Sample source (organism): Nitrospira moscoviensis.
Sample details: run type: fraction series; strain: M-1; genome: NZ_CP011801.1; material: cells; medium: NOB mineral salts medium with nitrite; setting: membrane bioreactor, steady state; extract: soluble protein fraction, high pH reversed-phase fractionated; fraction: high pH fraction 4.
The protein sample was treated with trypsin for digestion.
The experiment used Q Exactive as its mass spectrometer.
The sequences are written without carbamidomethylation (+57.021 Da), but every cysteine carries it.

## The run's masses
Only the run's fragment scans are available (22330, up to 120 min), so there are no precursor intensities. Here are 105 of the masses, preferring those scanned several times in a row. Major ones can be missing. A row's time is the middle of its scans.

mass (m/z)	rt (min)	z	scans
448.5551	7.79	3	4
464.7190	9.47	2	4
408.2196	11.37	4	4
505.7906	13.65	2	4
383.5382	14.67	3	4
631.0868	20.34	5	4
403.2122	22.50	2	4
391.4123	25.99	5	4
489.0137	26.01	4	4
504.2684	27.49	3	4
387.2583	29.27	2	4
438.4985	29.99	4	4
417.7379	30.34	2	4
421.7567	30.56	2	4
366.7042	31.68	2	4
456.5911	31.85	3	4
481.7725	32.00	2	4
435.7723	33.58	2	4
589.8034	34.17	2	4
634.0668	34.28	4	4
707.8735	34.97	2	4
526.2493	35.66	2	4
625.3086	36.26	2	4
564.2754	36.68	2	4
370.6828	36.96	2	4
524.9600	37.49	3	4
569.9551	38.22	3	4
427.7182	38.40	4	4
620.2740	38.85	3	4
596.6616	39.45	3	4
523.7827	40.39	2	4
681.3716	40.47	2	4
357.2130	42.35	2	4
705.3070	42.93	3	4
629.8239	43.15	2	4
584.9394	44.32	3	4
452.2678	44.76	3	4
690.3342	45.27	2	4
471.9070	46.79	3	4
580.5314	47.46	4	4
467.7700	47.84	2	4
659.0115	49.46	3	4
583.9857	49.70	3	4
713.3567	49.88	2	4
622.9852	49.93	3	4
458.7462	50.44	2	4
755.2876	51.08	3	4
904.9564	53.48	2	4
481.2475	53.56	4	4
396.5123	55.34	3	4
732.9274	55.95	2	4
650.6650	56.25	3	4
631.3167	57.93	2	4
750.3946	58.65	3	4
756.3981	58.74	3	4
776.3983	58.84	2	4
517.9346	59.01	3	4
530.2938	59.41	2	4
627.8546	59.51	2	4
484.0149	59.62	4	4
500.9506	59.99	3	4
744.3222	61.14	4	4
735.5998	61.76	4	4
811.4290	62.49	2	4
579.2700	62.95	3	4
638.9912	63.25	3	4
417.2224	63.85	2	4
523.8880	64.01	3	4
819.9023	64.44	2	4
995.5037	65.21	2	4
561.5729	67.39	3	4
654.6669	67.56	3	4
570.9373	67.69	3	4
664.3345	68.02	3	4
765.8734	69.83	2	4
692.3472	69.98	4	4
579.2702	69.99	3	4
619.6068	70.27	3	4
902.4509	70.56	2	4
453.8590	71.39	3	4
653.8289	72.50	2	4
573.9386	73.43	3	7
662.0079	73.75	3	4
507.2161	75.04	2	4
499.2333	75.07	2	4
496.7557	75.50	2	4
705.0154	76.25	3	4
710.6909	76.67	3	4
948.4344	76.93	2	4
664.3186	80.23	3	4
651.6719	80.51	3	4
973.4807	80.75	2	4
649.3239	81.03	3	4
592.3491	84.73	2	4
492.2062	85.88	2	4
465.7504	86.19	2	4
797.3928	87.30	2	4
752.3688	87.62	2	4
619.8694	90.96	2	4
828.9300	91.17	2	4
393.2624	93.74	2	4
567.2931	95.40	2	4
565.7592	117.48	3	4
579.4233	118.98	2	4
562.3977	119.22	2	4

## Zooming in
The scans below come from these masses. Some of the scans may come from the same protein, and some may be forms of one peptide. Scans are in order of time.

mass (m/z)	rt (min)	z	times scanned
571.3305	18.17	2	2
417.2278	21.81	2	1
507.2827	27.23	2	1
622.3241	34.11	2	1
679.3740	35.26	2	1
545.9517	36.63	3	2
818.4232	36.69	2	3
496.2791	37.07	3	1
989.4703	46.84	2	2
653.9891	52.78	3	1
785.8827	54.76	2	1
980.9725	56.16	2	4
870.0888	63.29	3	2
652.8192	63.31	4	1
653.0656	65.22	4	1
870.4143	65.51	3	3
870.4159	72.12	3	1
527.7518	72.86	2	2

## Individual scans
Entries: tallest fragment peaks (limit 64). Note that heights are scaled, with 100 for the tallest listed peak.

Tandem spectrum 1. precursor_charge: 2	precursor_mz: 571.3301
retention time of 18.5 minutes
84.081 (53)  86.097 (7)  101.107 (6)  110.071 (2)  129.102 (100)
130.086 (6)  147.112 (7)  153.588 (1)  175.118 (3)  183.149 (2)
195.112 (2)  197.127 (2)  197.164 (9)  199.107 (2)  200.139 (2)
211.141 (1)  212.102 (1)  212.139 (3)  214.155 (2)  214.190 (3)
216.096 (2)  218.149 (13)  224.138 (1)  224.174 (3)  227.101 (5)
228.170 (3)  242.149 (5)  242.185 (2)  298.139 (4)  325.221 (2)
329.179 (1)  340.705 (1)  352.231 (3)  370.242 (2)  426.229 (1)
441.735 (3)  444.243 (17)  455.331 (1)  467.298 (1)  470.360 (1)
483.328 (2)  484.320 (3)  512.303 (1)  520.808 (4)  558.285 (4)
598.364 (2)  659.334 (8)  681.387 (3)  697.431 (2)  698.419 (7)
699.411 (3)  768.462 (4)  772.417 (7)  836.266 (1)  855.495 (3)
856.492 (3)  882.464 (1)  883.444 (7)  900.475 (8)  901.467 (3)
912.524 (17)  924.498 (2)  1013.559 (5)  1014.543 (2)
Fragment annotation: 147.112 = y1 +K, 218.149 = y2 +A, 444.243 = y4 +PE, 558.285 = y5 +N, 659.334 = y6 +T, 772.417 = y7 +I, 900.475 = y8 +Q, 1013.559 = y9 +I, 242.185 = b2 +KI, 370.242 = b3 +Q, 483.328 = b4 +I, 698.419 = b6 +TN, 129.102 = y1-18, 130.086 = y1-17, 200.139 = y2-18, 329.179 = y3-18, 426.229 = y4-18, 882.464 = y8-18, 883.444 = y8-17, 441.735 = y8-18(2+), 224.174 = b2-18, 352.231 = b3-18, 681.387 = b6-17, 340.705 = b6-18(2+), 101.107 = a1, 214.190 = a2, 455.331 = a4, 298.139 = internal PEA, 84.081 = imm(K-17), 86.097 = imm(L/I)
Matches:
1) KIQITNPEAK [0.99]
Source protein: Plastocyanin-like domain-containing protein (NITMOv2_3660, A0A0K2GHG0)
Further peaks fit a co-eluting peptide: VKGSAVNPVLR/2 at m/z 570.35, with 175.118 = y1, 228.170 = b2, 484.320 = y4, 598.364 = y5, 697.431 = y6, 855.495 = y8, 912.524 = y9

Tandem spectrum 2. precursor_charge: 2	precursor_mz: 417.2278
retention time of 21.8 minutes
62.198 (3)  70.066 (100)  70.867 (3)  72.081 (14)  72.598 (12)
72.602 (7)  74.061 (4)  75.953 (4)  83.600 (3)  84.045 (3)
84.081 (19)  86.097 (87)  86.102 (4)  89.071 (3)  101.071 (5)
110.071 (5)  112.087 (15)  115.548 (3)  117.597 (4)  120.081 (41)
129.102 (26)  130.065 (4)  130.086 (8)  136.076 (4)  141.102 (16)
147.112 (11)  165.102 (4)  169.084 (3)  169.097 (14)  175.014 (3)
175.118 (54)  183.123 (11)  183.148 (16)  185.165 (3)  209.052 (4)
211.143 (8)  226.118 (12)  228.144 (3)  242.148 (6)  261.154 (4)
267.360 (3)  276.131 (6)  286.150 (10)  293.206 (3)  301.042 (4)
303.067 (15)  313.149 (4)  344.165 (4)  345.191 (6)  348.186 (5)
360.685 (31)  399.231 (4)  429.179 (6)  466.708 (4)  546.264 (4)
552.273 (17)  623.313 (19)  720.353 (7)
Fragment annotation: 147.112 = y1 +K, 261.154 = y2 +N, 348.186 = y3 +S, 552.273 = y5 +GF, 623.313 = y6 +A, 360.685 = y7(2+) +P, 211.143 = b2 +LP, 129.102 = y1-18, 130.086 = y1-17, 183.148 = a2, 141.102 = internal PA-28, 169.097 = internal PA, 226.118 = internal PAG, 276.131 = internal AGF, 70.066 = imm(P), 84.081 = imm(K-17), 86.097 = imm(L/I), 120.081 = imm(F)
Matches:
1) LPAGFSNK [0.99]
Source protein: Plastocyanin-like domain-containing protein (NITMOv2_3660, A0A0K2GHG0)

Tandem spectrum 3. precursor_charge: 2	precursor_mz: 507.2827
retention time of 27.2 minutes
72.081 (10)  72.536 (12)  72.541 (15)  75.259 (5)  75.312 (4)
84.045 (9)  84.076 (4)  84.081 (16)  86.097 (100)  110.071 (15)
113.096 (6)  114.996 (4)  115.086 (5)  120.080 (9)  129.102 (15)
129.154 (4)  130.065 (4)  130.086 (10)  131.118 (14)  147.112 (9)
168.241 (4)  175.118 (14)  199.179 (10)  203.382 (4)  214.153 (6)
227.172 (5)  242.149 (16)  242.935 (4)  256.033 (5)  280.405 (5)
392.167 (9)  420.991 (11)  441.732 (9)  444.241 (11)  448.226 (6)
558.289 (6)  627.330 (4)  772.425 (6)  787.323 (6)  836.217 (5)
Compared with scan 1, the neutral mass is about 128.09 Da lighter. Recurring here: that scan's y1, y4, y5 and y7. Shifted by that mass: scan 1's b3 to 242.149 (b2 here).
Fragment annotation: 147.112 = y1 +K, 444.241 = y4 +PEA, 558.289 = y5 +N, 772.425 = y7 +IT, 242.149 = b2 +IQ, 129.102 = y1-18, 130.086 = y1-17, 441.732 = y8-18(2+), 214.153 = a2, 84.045 = imm(E-18), 84.081 = imm(K-17), 86.097 = imm(L/I)
Matches:
1) IQITNPEAK [0.98]
Source protein: Plastocyanin-like domain-containing protein (NITMOv2_3660, A0A0K2GHG0)

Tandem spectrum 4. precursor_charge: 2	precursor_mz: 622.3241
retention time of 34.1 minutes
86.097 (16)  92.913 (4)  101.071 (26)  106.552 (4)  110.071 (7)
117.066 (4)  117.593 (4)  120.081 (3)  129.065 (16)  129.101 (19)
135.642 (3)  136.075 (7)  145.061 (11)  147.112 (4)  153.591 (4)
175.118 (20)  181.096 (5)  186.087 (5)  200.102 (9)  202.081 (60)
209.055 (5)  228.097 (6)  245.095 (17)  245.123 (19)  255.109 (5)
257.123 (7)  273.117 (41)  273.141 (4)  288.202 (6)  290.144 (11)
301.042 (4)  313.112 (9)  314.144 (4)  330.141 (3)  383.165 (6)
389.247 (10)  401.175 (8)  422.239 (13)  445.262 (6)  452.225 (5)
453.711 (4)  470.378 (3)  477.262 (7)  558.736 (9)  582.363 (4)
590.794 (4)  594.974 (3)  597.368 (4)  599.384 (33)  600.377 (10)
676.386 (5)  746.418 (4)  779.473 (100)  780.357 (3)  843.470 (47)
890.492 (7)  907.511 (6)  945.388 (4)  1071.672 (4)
Fragment annotation: 175.118 = y1 +R, 288.202 = y2 +L, 389.247 = y3 +T, 599.384 = y5 +PL, 746.418 = y6 +M(ox), 843.470 = y7 +P, 422.239 = y7(2+), 145.061 = b2 +SG, 202.081 = b3 +G, 273.117 = b4 +A, 401.175 = b5 +Q, 582.363 = y5-17, 779.473 = y7-64, 477.262 = y8-18(2+), 255.109 = b4-18, 383.165 = b5-18, 117.066 = a2, 245.123 = a4, 129.065 = internal GA, 186.087 = internal GGA, 200.102 = internal AQ, 245.095 = internal PM(ox), 257.123 = internal GAQ, 314.144 = internal GGAQ, 86.097 = imm(L/I), 101.071 = imm(Q)
Matches:
1) SGGAQPM(ox)PLTLR [0.99]
Source protein: Plastocyanin-like domain-containing protein (NITMOv2_3660, A0A0K2GHG0)

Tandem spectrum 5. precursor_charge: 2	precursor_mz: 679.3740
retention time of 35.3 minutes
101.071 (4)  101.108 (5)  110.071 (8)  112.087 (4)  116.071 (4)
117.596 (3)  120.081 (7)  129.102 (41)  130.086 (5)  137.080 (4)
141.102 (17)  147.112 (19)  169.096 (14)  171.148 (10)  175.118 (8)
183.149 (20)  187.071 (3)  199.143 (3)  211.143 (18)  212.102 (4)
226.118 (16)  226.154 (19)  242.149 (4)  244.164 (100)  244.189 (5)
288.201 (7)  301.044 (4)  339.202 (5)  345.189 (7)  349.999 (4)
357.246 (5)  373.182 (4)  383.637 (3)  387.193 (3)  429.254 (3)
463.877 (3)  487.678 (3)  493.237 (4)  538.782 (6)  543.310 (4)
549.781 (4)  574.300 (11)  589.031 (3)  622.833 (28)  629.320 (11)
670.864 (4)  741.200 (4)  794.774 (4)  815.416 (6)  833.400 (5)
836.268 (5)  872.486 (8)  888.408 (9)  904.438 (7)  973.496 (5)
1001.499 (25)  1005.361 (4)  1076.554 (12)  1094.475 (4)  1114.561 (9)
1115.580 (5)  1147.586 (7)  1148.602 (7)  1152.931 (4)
Against scan 2, this peptide measures about 524.29 Da heavier. Recurring here: scan 2's b2 and y1. Moved by the same mass, divided by the ion's charge: scan 2's y3 to 872.486 (y8 here), y5 to 1076.554 (y10 here), y6 to 1147.586 (y11 here), y7(2+) to 622.833 (y12(2+) here).
Fragment annotation: 147.112 = y1 +K, 244.164 = y2 +P, 357.246 = y3 +I, 543.310 = y5 +GE, 872.486 = y8 +SNK, 1076.554 = y10 +GF, 538.782 = y10(2+), 1147.586 = y11 +A, 574.300 = y11(2+), 622.833 = y12(2+) +P, 211.143 = b2 +LP, 339.202 = b4 +AG, 1001.499 = b10, 129.102 = y1-18, 130.086 = y1-17, 226.154 = y2-18, 183.149 = a2, 670.864 = p-17(2+), 141.102 = internal PA-28, 169.096 = internal PA, 187.071 = internal GE, 226.118 = internal PAG, 373.182 = internal PAGF, 387.193 = internal SNKG, 101.108 = imm(K), 120.081 = imm(F)
Matches:
1) LPAGFSNKGEIPK [0.99]
Source protein: Plastocyanin-like domain-containing protein (NITMOv2_3660, A0A0K2GHG0)

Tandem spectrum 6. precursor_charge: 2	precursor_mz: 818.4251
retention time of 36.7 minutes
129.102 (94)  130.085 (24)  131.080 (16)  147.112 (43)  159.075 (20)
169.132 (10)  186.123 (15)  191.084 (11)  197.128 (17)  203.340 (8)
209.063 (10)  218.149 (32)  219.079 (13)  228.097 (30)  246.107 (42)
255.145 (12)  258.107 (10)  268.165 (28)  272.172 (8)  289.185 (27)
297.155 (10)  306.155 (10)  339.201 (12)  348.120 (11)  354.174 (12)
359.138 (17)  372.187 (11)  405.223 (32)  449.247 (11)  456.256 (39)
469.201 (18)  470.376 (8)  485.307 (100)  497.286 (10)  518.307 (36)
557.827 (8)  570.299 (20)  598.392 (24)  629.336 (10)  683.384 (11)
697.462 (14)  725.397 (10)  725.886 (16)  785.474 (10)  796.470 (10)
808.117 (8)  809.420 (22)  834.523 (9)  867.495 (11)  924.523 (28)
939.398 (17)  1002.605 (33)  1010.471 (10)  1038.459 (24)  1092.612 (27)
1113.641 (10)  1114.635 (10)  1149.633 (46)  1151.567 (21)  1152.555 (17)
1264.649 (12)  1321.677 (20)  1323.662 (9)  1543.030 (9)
Fragment annotation: 147.112 = y1 +K, 218.149 = y2 +A, 289.185 = y3 +A, 485.307 = y5 +PV, 598.392 = y6 +I, 697.462 = y7 +V, 834.523 = y8 +H, 1002.605 = y10 +PA, 159.075 = b2 +SA, 246.107 = b3 +S, 939.398 = b9, 1038.459 = b10 +V, 129.102 = y1-18, 130.085 = y1-17, 1113.641 = y11-17, 228.097 = b3-18, 359.138 = b4-18, 131.080 = a2, 1010.471 = a10, 809.420 = p-18(2+), 169.132 = internal PV-28, 191.084 = internal SM-28, 197.128 = internal PV, 219.079 = internal SM, 258.107 = internal EQ, 268.165 = internal PVA, 297.155 = internal QPA, 306.155 = internal PAH, 339.201 = internal PVAA, 348.120 = internal SME, 405.223 = internal PAHV, 518.307 = internal PAHVI, 1114.635 = y11-17 isotope
Matches:
1) SASMEQPAHVIPVAAK [0.99]
Source protein: Plastocyanin-like domain-containing protein (NITMOv2_3660, A0A0K2GHG0)
Further peaks fit a co-eluting peptide: EGKGDGPAGAILNPSPR/2 at m/z 818.42, with 272.172 = y2, 372.187 = b4, 456.256 = y4, 570.299 = y5, 683.384 = y6, 796.470 = y7, 867.495 = y8, 924.523 = y9, 1092.612 = y11, 1149.633 = y12, 1321.677 = y14

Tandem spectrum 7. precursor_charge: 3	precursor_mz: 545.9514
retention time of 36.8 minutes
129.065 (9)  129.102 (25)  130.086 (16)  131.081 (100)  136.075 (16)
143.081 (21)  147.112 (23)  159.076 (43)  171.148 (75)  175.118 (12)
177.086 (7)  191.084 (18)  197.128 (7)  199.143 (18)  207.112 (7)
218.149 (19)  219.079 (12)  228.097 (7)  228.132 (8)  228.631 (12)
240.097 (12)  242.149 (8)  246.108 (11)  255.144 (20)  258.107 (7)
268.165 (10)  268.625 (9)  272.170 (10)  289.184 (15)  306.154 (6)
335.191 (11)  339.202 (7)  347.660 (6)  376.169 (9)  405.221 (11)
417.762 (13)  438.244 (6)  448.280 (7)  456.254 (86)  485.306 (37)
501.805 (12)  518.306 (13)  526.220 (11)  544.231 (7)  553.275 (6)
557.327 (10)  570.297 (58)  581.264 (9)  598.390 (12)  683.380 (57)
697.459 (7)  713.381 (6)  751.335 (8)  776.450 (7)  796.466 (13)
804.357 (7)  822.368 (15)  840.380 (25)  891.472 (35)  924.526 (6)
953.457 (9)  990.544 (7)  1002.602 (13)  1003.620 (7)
Same neutral mass as scan 6, at another charge and at about the same time. The peaks in common include that scan's b3, y1, y2, y3, y5, y6, y7 and y10.
Fragment annotation: 147.112 = y1 +K, 218.149 = y2 +A, 289.184 = y3 +A, 485.306 = y5 +PV, 598.390 = y6 +I, 697.459 = y7 +V, 417.762 = y8(2+) +H, 1002.602 = y10 +PA, 501.805 = y10(2+), 159.076 = b2 +SA, 246.108 = b3 +S, 129.102 = y1-18, 130.086 = y1-17, 557.327 = y11-17(2+), 228.097 = b3-18, 131.081 = a2, 242.149 = internal VAA, 268.165 = internal PVA, 306.154 = internal PAH, 339.202 = internal PVAA, 405.221 = internal PAHV, 518.306 = internal PAHVI
Matches:
1) SASMEQPAHVIPVAAK [0.99]
Source protein: Plastocyanin-like domain-containing protein (NITMOv2_3660, A0A0K2GHG0)
Further peaks fit a co-eluting peptide: EGKGDGPAGAILNPSPR/3 at m/z 545.95, with 175.118 = y1, 272.170 = y2, 456.254 = y4, 544.231 = b6, 570.297 = y5, 683.380 = y6, 796.466 = y7, 840.380 = b10, 924.526 = y9

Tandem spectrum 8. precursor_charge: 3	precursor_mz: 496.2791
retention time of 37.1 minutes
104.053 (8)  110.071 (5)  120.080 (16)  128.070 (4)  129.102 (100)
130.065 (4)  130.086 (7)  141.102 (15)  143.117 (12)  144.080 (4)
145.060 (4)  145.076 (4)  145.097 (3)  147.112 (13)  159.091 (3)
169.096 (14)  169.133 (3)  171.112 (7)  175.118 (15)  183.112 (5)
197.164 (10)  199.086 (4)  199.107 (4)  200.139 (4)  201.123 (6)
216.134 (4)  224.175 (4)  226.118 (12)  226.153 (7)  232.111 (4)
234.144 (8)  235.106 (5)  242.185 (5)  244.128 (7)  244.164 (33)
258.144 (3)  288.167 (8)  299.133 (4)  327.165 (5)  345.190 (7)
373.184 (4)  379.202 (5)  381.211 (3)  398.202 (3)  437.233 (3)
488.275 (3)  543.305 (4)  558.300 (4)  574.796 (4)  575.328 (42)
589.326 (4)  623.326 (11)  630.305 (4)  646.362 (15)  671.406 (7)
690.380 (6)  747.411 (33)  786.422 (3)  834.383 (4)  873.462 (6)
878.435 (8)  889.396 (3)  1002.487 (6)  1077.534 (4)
Relative to scan 5, this peptide measures about 129.08 Da heavier. The peaks in common include scan 5's y1, y2 and y5.
Fragment annotation: 147.112 = y1 +K, 244.164 = y2 +P, 543.305 = y5 +GEI, 671.406 = y6 +K, 786.422 = y7 +N(deam), 873.462 = y8 +S, 437.233 = y8(2+), 574.796 = y11(2+) +AGF, 623.326 = y12(2+) +P, 242.185 = b2 +KL, 129.102 = y1-18, 130.086 = y1-17, 226.153 = y2-18, 224.175 = b2-18, 226.118 = internal PAG, 373.184 = internal PAGF, 120.080 = imm(F)
Matches:
1) KLPAGFSN(deam)KGEIPK [0.98]
Source protein: Plastocyanin-like domain-containing protein (NITMOv2_3660, A0A0K2GHG0)

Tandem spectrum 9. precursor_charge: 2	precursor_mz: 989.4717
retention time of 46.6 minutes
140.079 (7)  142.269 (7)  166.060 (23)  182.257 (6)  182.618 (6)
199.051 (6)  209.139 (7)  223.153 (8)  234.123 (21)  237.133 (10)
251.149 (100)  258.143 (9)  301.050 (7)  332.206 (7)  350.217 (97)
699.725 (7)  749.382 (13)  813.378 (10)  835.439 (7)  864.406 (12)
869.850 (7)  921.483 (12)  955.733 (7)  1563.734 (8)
Fragment annotation: 813.378 = y7, 251.149 = b2 +IH, 350.217 = b3 +V, 921.483 = b9, 258.143 = y2-18, 749.382 = y7-64, 864.406 = y8-64, 1563.734 = y15-64, 332.206 = b3-18, 223.153 = a2, 209.139 = internal HV-28, 237.133 = internal HV
Matches:
1) IHVIGASNEQN(deam)GM(ox)FSVEK picked at isotope +1 [0.55]
2) something else [0.45]
Source protein: Plastocyanin-like domain-containing protein (NITMOv2_3660, A0A0K2GHG0), if the peptide is right

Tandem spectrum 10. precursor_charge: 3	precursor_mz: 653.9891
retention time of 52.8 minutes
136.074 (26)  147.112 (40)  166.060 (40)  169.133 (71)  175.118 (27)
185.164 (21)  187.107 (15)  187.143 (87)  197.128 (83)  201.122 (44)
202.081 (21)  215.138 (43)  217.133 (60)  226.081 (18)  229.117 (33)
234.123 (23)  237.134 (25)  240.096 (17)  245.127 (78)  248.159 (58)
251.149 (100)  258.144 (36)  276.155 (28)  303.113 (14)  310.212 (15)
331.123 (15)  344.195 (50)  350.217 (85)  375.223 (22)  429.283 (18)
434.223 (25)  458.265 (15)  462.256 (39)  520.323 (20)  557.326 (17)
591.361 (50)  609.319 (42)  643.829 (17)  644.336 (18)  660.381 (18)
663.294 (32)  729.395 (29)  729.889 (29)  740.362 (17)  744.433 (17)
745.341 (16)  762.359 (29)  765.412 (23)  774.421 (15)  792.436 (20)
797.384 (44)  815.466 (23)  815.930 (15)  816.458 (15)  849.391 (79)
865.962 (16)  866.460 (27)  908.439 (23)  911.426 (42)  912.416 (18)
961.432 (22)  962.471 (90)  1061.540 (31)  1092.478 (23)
Fragment annotation: 147.112 = y1 +K, 276.155 = y2 +E, 375.223 = y3 +V, 462.256 = y4 +S, 609.319 = y5 +F, 740.362 = y6 +M, 797.384 = y7 +G, 911.426 = y8 +N, 251.149 = b2 +IH, 350.217 = b3 +V, 520.323 = b5 +IG, 591.361 = b6 +A, 792.436 = b8 +SN, 258.144 = y2-18, 660.381 = b7-18, 774.421 = b8-18, 303.113 = internal NGM, 331.123 = internal SNE
Matches:
1) IHVIGASNEQNGMFSVEK [0.99]
Source protein: Plastocyanin-like domain-containing protein (NITMOv2_3660, A0A0K2GHG0)
Further peaks fit a co-eluting peptide: FPVISVNDADTK/2 at m/z 653.34, with 245.127 = b2, 248.159 = y2, 344.195 = b3, 434.223 = y4, 663.294 = y6, 762.359 = y7, 849.391 = y8, 962.471 = y9, 1061.540 = y10

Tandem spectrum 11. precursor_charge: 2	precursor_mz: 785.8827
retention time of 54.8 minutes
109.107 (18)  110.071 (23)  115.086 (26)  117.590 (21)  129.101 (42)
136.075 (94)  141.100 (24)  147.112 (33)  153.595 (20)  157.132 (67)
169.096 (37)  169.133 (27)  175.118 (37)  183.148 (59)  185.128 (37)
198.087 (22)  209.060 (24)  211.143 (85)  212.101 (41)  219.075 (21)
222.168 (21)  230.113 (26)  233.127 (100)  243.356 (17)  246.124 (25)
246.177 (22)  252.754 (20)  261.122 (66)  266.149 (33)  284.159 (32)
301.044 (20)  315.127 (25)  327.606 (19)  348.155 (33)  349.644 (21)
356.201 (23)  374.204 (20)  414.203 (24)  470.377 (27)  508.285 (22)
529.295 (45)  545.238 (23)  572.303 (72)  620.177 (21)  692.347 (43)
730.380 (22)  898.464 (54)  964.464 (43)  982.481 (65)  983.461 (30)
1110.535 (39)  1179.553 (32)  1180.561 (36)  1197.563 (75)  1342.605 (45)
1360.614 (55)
Fragment annotation: 175.118 = y1 +R, 508.285 = y4 +GYL, 982.481 = y8, 1110.535 = y9 +Q, 1197.563 = y10 +S, 1360.614 = y11 +Y, 211.143 = b2 +LP, 374.204 = b3 +Y, 964.464 = y8-18, 1179.553 = y10-18, 1342.605 = y11-18, 356.201 = b3-18, 183.148 = a2, 348.155 = internal PYS, 136.075 = imm(Y), 1180.561 = y10-18 isotope
Matches:
1) LPYSQSGQW(ox)GYLR [0.70]
2) something else [0.30]
Source protein: Plastocyanin-like domain-containing protein (NITMOv2_3660, A0A0K2GHG0), if the peptide is right

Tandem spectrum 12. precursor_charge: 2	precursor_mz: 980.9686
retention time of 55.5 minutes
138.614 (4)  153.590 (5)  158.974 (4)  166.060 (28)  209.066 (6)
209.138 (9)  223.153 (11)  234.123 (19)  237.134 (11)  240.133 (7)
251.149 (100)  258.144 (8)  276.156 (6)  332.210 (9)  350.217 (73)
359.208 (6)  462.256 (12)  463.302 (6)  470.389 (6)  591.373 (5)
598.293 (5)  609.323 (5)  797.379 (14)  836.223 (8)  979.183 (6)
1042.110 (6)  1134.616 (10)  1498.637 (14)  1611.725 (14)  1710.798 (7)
Compared with scan 10, this peptide measures about 0.98 Da heavier. Shared peaks include that scan's b2, b3, y2, y4, y5 and y7.
Fragment annotation: 276.156 = y2 +EK, 462.256 = y4 +SV, 609.323 = y5 +F, 797.379 = y7 +GM, 1498.637 = y14, 1611.725 = y15 +I, 1710.798 = y16 +V, 251.149 = b2 +IH, 350.217 = b3 +V, 463.302 = b4 +I, 258.144 = y2-18, 332.210 = b3-18, 223.153 = a2, 209.138 = internal HV-28, 237.134 = internal HV
Matches:
1) IHVIGASNEQN(deam)GMFSVEK [0.85]
2) something else [0.15]
Source protein: Plastocyanin-like domain-containing protein (NITMOv2_3660, A0A0K2GHG0)

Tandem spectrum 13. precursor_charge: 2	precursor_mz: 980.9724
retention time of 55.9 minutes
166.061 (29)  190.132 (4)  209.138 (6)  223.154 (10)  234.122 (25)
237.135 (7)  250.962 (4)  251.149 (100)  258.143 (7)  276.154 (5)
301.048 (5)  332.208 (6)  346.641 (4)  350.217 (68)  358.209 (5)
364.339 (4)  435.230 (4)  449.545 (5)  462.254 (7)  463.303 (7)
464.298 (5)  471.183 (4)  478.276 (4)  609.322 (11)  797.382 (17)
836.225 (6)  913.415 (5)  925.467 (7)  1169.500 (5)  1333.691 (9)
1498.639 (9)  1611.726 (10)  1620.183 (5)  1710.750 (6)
Same precursor as scan 12 and at about the same time. Shared peaks include that scan's b3, b4, y2, y4, y5, y7, y14 and y15.
Fragment annotation: 276.154 = y2 +EK, 462.254 = y4 +SV, 609.322 = y5 +F, 797.382 = y7 +GM, 1169.500 = y10 +EQN(deam), 1498.639 = y14, 1611.726 = y15 +I, 251.149 = b2 +IH, 350.217 = b3 +V, 463.303 = b4 +I, 258.143 = y2-18, 332.208 = b3-18, 223.154 = a2, 209.138 = internal HV-28, 237.135 = internal HV
Matches:
1) IHVIGASNEQN(deam)GMFSVEK [0.85]
2) something else [0.15]
Source protein: Plastocyanin-like domain-containing protein (NITMOv2_3660, A0A0K2GHG0)

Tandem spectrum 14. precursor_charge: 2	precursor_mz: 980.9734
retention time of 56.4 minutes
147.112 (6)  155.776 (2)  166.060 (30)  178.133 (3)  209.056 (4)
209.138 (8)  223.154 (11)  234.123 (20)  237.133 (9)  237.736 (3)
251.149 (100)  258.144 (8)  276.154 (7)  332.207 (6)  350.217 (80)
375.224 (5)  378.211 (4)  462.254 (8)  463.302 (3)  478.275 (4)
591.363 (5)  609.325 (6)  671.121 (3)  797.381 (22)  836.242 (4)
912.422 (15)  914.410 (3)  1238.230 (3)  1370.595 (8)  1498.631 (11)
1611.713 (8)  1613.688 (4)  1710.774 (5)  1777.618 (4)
The same precursor as scan 13 and at about the same time. The peaks in common include that scan's b3, b4, y2, y4, y5, y7, y14 and y15.
Fragment annotation: 147.112 = y1 +K, 276.154 = y2 +E, 375.224 = y3 +V, 462.254 = y4 +S, 609.325 = y5 +F, 797.381 = y7 +GM, 912.422 = y8 +N(deam), 1370.595 = y12, 1498.631 = y14 +GA, 1611.713 = y15 +I, 1710.774 = y16 +V, 251.149 = b2 +IH, 350.217 = b3 +V, 463.302 = b4 +I, 591.363 = b6 +GA, 258.144 = y2-18, 332.207 = b3-18, 223.154 = a2, 209.138 = internal HV-28, 237.133 = internal HV
Matches:
1) IHVIGASNEQN(deam)GMFSVEK [0.98]
Source protein: Plastocyanin-like domain-containing protein (NITMOv2_3660, A0A0K2GHG0)

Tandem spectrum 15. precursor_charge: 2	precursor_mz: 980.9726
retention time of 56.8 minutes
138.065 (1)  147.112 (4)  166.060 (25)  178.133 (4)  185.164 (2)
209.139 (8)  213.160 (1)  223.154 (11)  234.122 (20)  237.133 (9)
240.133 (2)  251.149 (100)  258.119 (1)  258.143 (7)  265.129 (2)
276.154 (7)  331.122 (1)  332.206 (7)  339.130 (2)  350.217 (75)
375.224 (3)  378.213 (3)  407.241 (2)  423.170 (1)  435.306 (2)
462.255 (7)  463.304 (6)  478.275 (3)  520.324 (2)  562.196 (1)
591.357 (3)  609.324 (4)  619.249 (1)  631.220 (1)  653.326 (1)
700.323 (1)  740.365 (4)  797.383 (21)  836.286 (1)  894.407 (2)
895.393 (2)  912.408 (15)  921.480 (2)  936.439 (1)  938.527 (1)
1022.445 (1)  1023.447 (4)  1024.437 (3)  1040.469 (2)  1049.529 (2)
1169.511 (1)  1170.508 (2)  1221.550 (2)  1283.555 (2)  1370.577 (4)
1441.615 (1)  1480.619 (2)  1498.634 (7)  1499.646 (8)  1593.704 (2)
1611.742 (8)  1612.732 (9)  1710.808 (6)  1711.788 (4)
The same precursor as scan 13. Shared peaks include scan 13's b4, y2, y4, y5, y7, y10, y14 and y15.
Fragment annotation: 147.112 = y1 +K, 276.154 = y2 +E, 375.224 = y3 +V, 462.255 = y4 +S, 609.324 = y5 +F, 740.365 = y6 +M, 797.383 = y7 +G, 912.408 = y8 +N(deam), 1040.469 = y9 +Q, 1169.511 = y10 +E, 1283.555 = y11 +N, 1370.577 = y12 +S, 1441.615 = y13 +A, 1498.634 = y14 +G, 1611.742 = y15 +I, 1710.808 = y16 +V, 251.149 = b2 +IH, 350.217 = b3 +V, 463.304 = b4 +I, 520.324 = b5 +G, 591.357 = b6 +A, 921.480 = b9 +SNE, 1049.529 = b10 +Q, 258.143 = y2-18, 894.407 = y8-18, 895.393 = y8-17, 1022.445 = y9-18, 1023.447 = y9-17, 1480.619 = y14-18, 1593.704 = y15-18, 332.206 = b3-18, 223.154 = a2, 435.306 = a4, 185.164 = internal VI-28, 209.139 = internal HV-28, 213.160 = internal VI, 237.133 = internal HV, 331.122 = internal SNE, 407.241 = internal HVIG, 423.170 = internal GMFS, 1170.508 = y10 isotope, 1499.646 = y14 isotope, 1612.732 = y15 isotope
Matches:
1) IHVIGASNEQN(deam)GMFSVEK [0.99]
Source protein: Plastocyanin-like domain-containing protein (NITMOv2_3660, A0A0K2GHG0)

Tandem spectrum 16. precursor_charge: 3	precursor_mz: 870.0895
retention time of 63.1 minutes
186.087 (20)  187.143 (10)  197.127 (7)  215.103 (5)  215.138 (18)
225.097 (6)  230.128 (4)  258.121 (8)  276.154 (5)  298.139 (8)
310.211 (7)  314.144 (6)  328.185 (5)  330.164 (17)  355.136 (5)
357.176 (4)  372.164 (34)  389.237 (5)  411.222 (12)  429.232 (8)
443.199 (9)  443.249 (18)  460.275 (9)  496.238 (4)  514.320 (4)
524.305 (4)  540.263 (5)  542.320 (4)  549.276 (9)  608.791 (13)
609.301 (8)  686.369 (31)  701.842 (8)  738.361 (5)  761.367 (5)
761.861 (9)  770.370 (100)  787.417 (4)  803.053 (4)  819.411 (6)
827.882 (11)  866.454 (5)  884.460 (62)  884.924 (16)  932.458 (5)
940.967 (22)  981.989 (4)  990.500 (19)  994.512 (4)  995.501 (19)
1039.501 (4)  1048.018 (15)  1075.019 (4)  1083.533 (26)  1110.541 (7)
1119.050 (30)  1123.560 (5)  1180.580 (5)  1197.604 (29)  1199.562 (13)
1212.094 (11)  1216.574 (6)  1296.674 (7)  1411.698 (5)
Fragment annotation: 549.276 = y4, 819.411 = y6 +NR, 1216.574 = y10, 608.791 = y10(2+), 701.842 = y12(2+) +SV, 770.370 = y13(2+) +H, 827.882 = y14(2+) +D, 940.967 = y16(2+) +II, 990.500 = y17(2+) +V, 1048.018 = y18(2+) +D, 1083.533 = y19(2+) +A, 1119.050 = y20(2+) +A, 1212.094 = y21(2+) +W, 186.087 = b2 +NA, 372.164 = b3 +W, 443.199 = b4 +A, 761.367 = y13-18(2+), 761.861 = y13-17(2+), 932.458 = y16-17(2+), 981.989 = y17-17(2+), 1039.501 = y18-17(2+), 1075.019 = y19-17(2+), 1110.541 = y20-17(2+), 355.136 = b3-17, 197.127 = internal VP, 215.103 = internal DV, 225.097 = internal HS, 230.128 = internal AW-28, 258.121 = internal AW, 328.185 = internal DVI, 357.176 = internal AADV
Matches:
1) NAWAADVIIDHSVPGNENRPNYR [0.99]
Source protein: Plastocyanin-like domain-containing protein (NITMOv2_3660, A0A0K2GHG0)
Further peaks fit a co-eluting peptide: LTLDVGQQPTPEALEK/2 at m/z 869.96, with 215.138 = b2, 276.154 = y2, 389.237 = y3, 443.249 = b4, 460.275 = y4, 686.369 = y6, 787.417 = y7, 1197.604 = y11, 1296.674 = y12, 1411.698 = y13

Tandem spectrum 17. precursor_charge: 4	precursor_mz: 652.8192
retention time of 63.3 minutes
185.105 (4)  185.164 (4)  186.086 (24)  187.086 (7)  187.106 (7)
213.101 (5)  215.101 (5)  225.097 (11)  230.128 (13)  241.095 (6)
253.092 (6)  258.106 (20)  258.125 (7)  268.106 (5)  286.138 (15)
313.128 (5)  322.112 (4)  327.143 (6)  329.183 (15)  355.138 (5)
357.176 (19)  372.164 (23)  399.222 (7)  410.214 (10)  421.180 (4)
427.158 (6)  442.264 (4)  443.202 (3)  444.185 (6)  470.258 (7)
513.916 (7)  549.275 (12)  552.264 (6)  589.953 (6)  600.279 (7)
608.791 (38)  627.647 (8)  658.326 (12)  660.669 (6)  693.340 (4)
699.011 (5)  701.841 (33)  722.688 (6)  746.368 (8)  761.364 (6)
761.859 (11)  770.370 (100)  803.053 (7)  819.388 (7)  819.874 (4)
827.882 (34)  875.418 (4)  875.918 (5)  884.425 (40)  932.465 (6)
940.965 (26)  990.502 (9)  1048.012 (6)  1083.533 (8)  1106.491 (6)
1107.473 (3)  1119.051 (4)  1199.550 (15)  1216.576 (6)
The same neutral mass as scan 16, at another charge and at about the same time. The peaks in common include scan 16's y12(2+), y13(2+), y14(2+), y16(2+), y17(2+), y18(2+), y19(2+) and y20(2+).
Fragment annotation: 549.275 = y4, 410.214 = y6(2+) +NR, 1216.576 = y10, 608.791 = y10(2+), 658.326 = y11(2+) +V, 701.841 = y12(2+) +S, 770.370 = y13(2+) +H, 513.916 = y13(3+), 827.882 = y14(2+) +D, 884.425 = y15(2+) +I, 589.953 = y15(3+), 940.965 = y16(2+) +I, 627.647 = y16(3+), 990.502 = y17(2+) +V, 660.669 = y17(3+), 1048.012 = y18(2+) +D, 699.011 = y18(3+), 1083.533 = y19(2+) +A, 722.688 = y19(3+), 1119.051 = y20(2+) +A, 746.368 = y20(3+), 186.086 = b2 +NA, 372.164 = b3 +W, 443.202 = b4 +A, 1199.550 = y10-17, 600.279 = y10-17(2+), 761.364 = y13-18(2+), 761.859 = y13-17(2+), 875.418 = y15-18(2+), 875.918 = y15-17(2+), 355.138 = b3-17, 187.106 = internal SV, 215.101 = internal DV, 225.097 = internal HS, 253.092 = internal DH, 258.106 = internal AAD, 286.138 = internal ADV, 357.176 = internal AADV, 399.222 = internal ADVI, 444.185 = internal WAAD
Matches:
1) NAWAADVIIDHSVPGNENRPNYR [0.99]
Source protein: Plastocyanin-like domain-containing protein (NITMOv2_3660, A0A0K2GHG0)

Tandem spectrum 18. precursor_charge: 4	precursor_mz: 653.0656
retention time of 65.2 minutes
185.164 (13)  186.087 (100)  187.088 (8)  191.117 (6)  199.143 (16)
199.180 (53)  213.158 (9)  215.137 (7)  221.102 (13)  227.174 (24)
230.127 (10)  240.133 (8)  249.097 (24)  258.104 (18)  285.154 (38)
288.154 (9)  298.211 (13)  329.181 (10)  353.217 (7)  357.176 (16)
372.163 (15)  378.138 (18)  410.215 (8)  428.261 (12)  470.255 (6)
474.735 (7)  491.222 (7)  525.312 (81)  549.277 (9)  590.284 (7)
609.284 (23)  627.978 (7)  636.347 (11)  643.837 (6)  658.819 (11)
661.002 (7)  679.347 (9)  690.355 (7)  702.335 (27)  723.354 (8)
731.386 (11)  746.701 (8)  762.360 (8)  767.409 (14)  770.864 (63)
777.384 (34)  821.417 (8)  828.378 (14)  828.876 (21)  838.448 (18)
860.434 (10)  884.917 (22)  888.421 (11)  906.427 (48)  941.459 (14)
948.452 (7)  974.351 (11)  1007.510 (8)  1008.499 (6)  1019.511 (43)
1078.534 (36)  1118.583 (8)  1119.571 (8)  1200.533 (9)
Compared with scan 17, this peptide measures about 0.99 Da heavier. The peaks in common include that scan's b2, b3, y4 and y6(2+). Moved by the same mass, divided by the ion's charge: that scan's y10(2+) to 609.284, y11(2+) to 658.819, y12(2+) to 702.335, y13(2+) to 770.864, y14(2+) to 828.378.
Fragment annotation: 549.277 = y4, 410.215 = y6(2+) +NR, 948.452 = y7 +E, 474.735 = y7(2+), 609.284 = y10(2+) +PGN(deam), 658.819 = y11(2+) +V, 702.335 = y12(2+) +S, 770.864 = y13(2+) +H, 828.378 = y14(2+) +D, 884.917 = y15(2+) +I, 590.284 = y15(3+), 941.459 = y16(2+) +I, 627.978 = y16(3+), 661.002 = y17(3+) +V, 746.701 = y20(3+) +AAD, 186.087 = b2 +NA, 372.163 = b3 +W, 1200.533 = y10-17, 762.360 = y13-17(2+), 357.176 = internal AADV, 187.088 = b2 isotope, 828.876 = y14(2+) isotope
Matches:
1) NAWAADVIIDHSVPGN(deam)ENRPNYR [0.95]
Source protein: Plastocyanin-like domain-containing protein (NITMOv2_3660, A0A0K2GHG0)

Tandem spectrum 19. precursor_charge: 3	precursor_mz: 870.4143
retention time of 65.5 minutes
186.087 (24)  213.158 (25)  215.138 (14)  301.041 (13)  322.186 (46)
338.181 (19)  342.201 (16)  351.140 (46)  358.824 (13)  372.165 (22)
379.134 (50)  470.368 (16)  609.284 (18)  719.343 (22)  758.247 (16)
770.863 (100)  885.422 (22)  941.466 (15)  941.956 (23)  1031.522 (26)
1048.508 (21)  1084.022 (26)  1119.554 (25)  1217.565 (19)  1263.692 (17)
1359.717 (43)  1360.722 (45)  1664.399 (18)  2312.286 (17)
The same neutral mass as scan 18, in a different charge state and at about the same time. A modification may sit on another residue here, which would move the fragments between the two sites. Recurring here: that scan's b2, b3, y10(2+), y13(2+) and y16(2+).
Fragment annotation: 338.181 = y2 +YR, 1217.565 = y10, 609.284 = y10(2+), 770.863 = y13(2+) +HSV, 941.466 = y16(2+) +IID, 1048.508 = y18(2+) +DV, 1084.022 = y19(2+) +A, 1119.554 = y20(2+) +A, 186.087 = b2 +NA, 372.165 = b3 +W, 342.201 = internal IID
Matches:
1) NAWAADVIIDHSVPGNENRPN(deam)YR [0.55]
2) NAWAADVIIDHSVPGN(deam)ENRPNYR [0.15]
3) NAWAADVIIDHSVPGNEN(deam)RPNYR [0.15]
Source protein: Plastocyanin-like domain-containing protein (NITMOv2_3660, A0A0K2GHG0)

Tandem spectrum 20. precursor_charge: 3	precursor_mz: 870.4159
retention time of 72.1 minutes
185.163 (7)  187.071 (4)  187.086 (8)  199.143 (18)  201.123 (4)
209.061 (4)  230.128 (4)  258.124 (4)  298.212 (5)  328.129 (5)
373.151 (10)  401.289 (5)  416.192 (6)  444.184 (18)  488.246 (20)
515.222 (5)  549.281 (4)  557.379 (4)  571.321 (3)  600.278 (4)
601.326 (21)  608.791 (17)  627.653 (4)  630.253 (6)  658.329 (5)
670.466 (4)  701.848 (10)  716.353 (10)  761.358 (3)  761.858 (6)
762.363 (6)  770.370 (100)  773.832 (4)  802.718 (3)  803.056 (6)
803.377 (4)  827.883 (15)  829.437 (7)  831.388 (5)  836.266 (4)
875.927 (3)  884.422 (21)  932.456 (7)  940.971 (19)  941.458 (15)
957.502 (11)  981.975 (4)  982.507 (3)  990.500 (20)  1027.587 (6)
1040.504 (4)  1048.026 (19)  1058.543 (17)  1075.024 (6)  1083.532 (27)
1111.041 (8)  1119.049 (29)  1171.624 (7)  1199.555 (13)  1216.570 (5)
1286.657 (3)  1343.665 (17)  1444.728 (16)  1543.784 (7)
Against scan 17, this peptide measures about 0.98 Da heavier. The peaks in common include that scan's y13(2+), y14(2+), y15(2+), y16(2+), y17(2+), y18(2+), y19(2+) and y20(2+). Shifted by that mass: scan 17's b2 to 187.071, b3 to 373.151, b4 to 444.184.
Fragment annotation: 549.281 = y4, 1216.570 = y10, 608.791 = y10(2+), 658.329 = y11(2+) +V, 701.848 = y12(2+) +S, 770.370 = y13(2+) +H, 827.883 = y14(2+) +D, 884.422 = y15(2+) +I, 940.971 = y16(2+) +I, 990.500 = y17(2+) +V, 1048.026 = y18(2+) +D, 1083.532 = y19(2+) +A, 1119.049 = y20(2+) +A, 187.071 = b2 +N(deam)A, 373.151 = b3 +W, 444.184 = b4 +A, 515.222 = b5 +A, 630.253 = b6 +D, 831.388 = b16(2+), 1199.555 = y10-17, 600.278 = y10-17(2+), 761.358 = y13-18(2+), 761.858 = y13-17(2+), 875.927 = y15-17(2+), 932.456 = y16-17(2+), 981.975 = y17-17(2+), 1075.024 = y19-17(2+), 416.192 = a4, 230.128 = internal AW-28, 258.124 = internal AW, 762.363 = y13-17(2+) isotope
Matches:
1) N(deam)AWAADVIIDHSVPGNENRPNYR [0.98]
Source protein: Plastocyanin-like domain-containing protein (NITMOv2_3660, A0A0K2GHG0)

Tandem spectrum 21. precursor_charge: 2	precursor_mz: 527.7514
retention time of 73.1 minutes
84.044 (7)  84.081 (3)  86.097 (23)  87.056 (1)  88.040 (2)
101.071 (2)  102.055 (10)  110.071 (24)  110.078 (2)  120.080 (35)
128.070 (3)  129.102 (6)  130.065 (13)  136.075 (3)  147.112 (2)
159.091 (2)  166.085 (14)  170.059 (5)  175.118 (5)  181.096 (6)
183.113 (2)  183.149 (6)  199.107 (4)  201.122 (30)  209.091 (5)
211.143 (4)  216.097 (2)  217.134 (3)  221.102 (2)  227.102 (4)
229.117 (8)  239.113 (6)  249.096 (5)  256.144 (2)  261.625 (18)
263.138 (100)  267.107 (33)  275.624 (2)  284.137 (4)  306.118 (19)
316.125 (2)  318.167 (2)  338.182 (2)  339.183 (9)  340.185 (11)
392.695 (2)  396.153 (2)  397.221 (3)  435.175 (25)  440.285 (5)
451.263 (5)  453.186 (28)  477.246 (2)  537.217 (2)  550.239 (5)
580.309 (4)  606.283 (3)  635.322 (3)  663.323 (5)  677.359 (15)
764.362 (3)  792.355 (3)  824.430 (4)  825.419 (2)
Fragment annotation: 166.085 = y1 +F, 263.138 = y2 +P, 267.107 = b2 +HE, 453.186 = b3 +W, 550.239 = b4 +P, 275.624 = b4(2+), 663.323 = b5 +I, 249.096 = b2-18, 435.175 = b3-18, 239.113 = a2, 635.322 = a5, 183.149 = internal PI-28, 199.107 = internal EP-28, 209.091 = internal EP-18, 211.143 = internal PI, 227.102 = internal EP, 256.144 = internal WP-28, 284.137 = internal WP, 316.125 = internal EW, 340.185 = internal PIE, 397.221 = internal WPI, 84.044 = imm(E-18), 86.097 = imm(L/I), 102.055 = imm(E), 110.071 = imm(H), 120.080 = imm(F), 159.091 = imm(W)
Matches:
1) HEWPIEPF [0.99]
Source protein: Plastocyanin-like domain-containing protein (NITMOv2_3660, A0A0K2GHG0)

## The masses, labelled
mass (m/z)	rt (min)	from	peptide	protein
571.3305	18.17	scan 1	KIQITNPEAK	Plastocyanin-like domain-containing protein (A0A0K2GHG0)
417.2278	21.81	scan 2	LPAGFSNK	Plastocyanin-like domain-containing protein (A0A0K2GHG0)
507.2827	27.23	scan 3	IQITNPEAK	Plastocyanin-like domain-containing protein (A0A0K2GHG0)
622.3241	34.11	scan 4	SGGAQPM(ox)PLTLR	Plastocyanin-like domain-containing protein (A0A0K2GHG0)
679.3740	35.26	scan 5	LPAGFSNKGEIPK	Plastocyanin-like domain-containing protein (A0A0K2GHG0)
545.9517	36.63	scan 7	SASMEQPAHVIPVAAK	Plastocyanin-like domain-containing protein (A0A0K2GHG0)
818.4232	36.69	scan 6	SASMEQPAHVIPVAAK	Plastocyanin-like domain-containing protein (A0A0K2GHG0)
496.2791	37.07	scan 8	KLPAGFSN(deam)KGEIPK	Plastocyanin-like domain-containing protein (A0A0K2GHG0)
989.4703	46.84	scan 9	IHVIGASNEQN(deam)GM(ox)FSVEK picked at isotope +1 (uncertain)	Plastocyanin-like domain-containing protein (A0A0K2GHG0), if the peptide is right
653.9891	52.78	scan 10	IHVIGASNEQNGMFSVEK	Plastocyanin-like domain-containing protein (A0A0K2GHG0)
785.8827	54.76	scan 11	LPYSQSGQW(ox)GYLR (uncertain)	Plastocyanin-like domain-containing protein (A0A0K2GHG0), if the peptide is right
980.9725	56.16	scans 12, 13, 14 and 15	IHVIGASNEQN(deam)GMFSVEK	Plastocyanin-like domain-containing protein (A0A0K2GHG0)
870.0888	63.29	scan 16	NAWAADVIIDHSVPGNENRPNYR	Plastocyanin-like domain-containing protein (A0A0K2GHG0)
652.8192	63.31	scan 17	NAWAADVIIDHSVPGNENRPNYR	Plastocyanin-like domain-containing protein (A0A0K2GHG0)
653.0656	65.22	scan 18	NAWAADVIIDHSVPGN(deam)ENRPNYR	Plastocyanin-like domain-containing protein (A0A0K2GHG0)
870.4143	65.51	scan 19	NAWAADVIIDHSVPGNENRPN(deam)YR (site uncertain)	Plastocyanin-like domain-containing protein (A0A0K2GHG0)
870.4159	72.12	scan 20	N(deam)AWAADVIIDHSVPGNENRPNYR	Plastocyanin-like domain-containing protein (A0A0K2GHG0)
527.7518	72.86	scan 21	HEWPIEPF	Plastocyanin-like domain-containing protein (A0A0K2GHG0)

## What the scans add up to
- Scans 1, 2, 3, 4, 5, 6, 7, 8, 10, 12, 13, 14, 15, 16, 17, 18, 19, 20 and 21: 10 peptides of Plastocyanin-like domain-containing protein (NITMOv2_3660, A0A0K2GHG0). These scans cover residues 1203-1216, 1257-1266, 1278-1289, 1400-1422, 1499-1524 and 1599-1614 of its 1614 residues. Scans 9 and 11 may belong here too.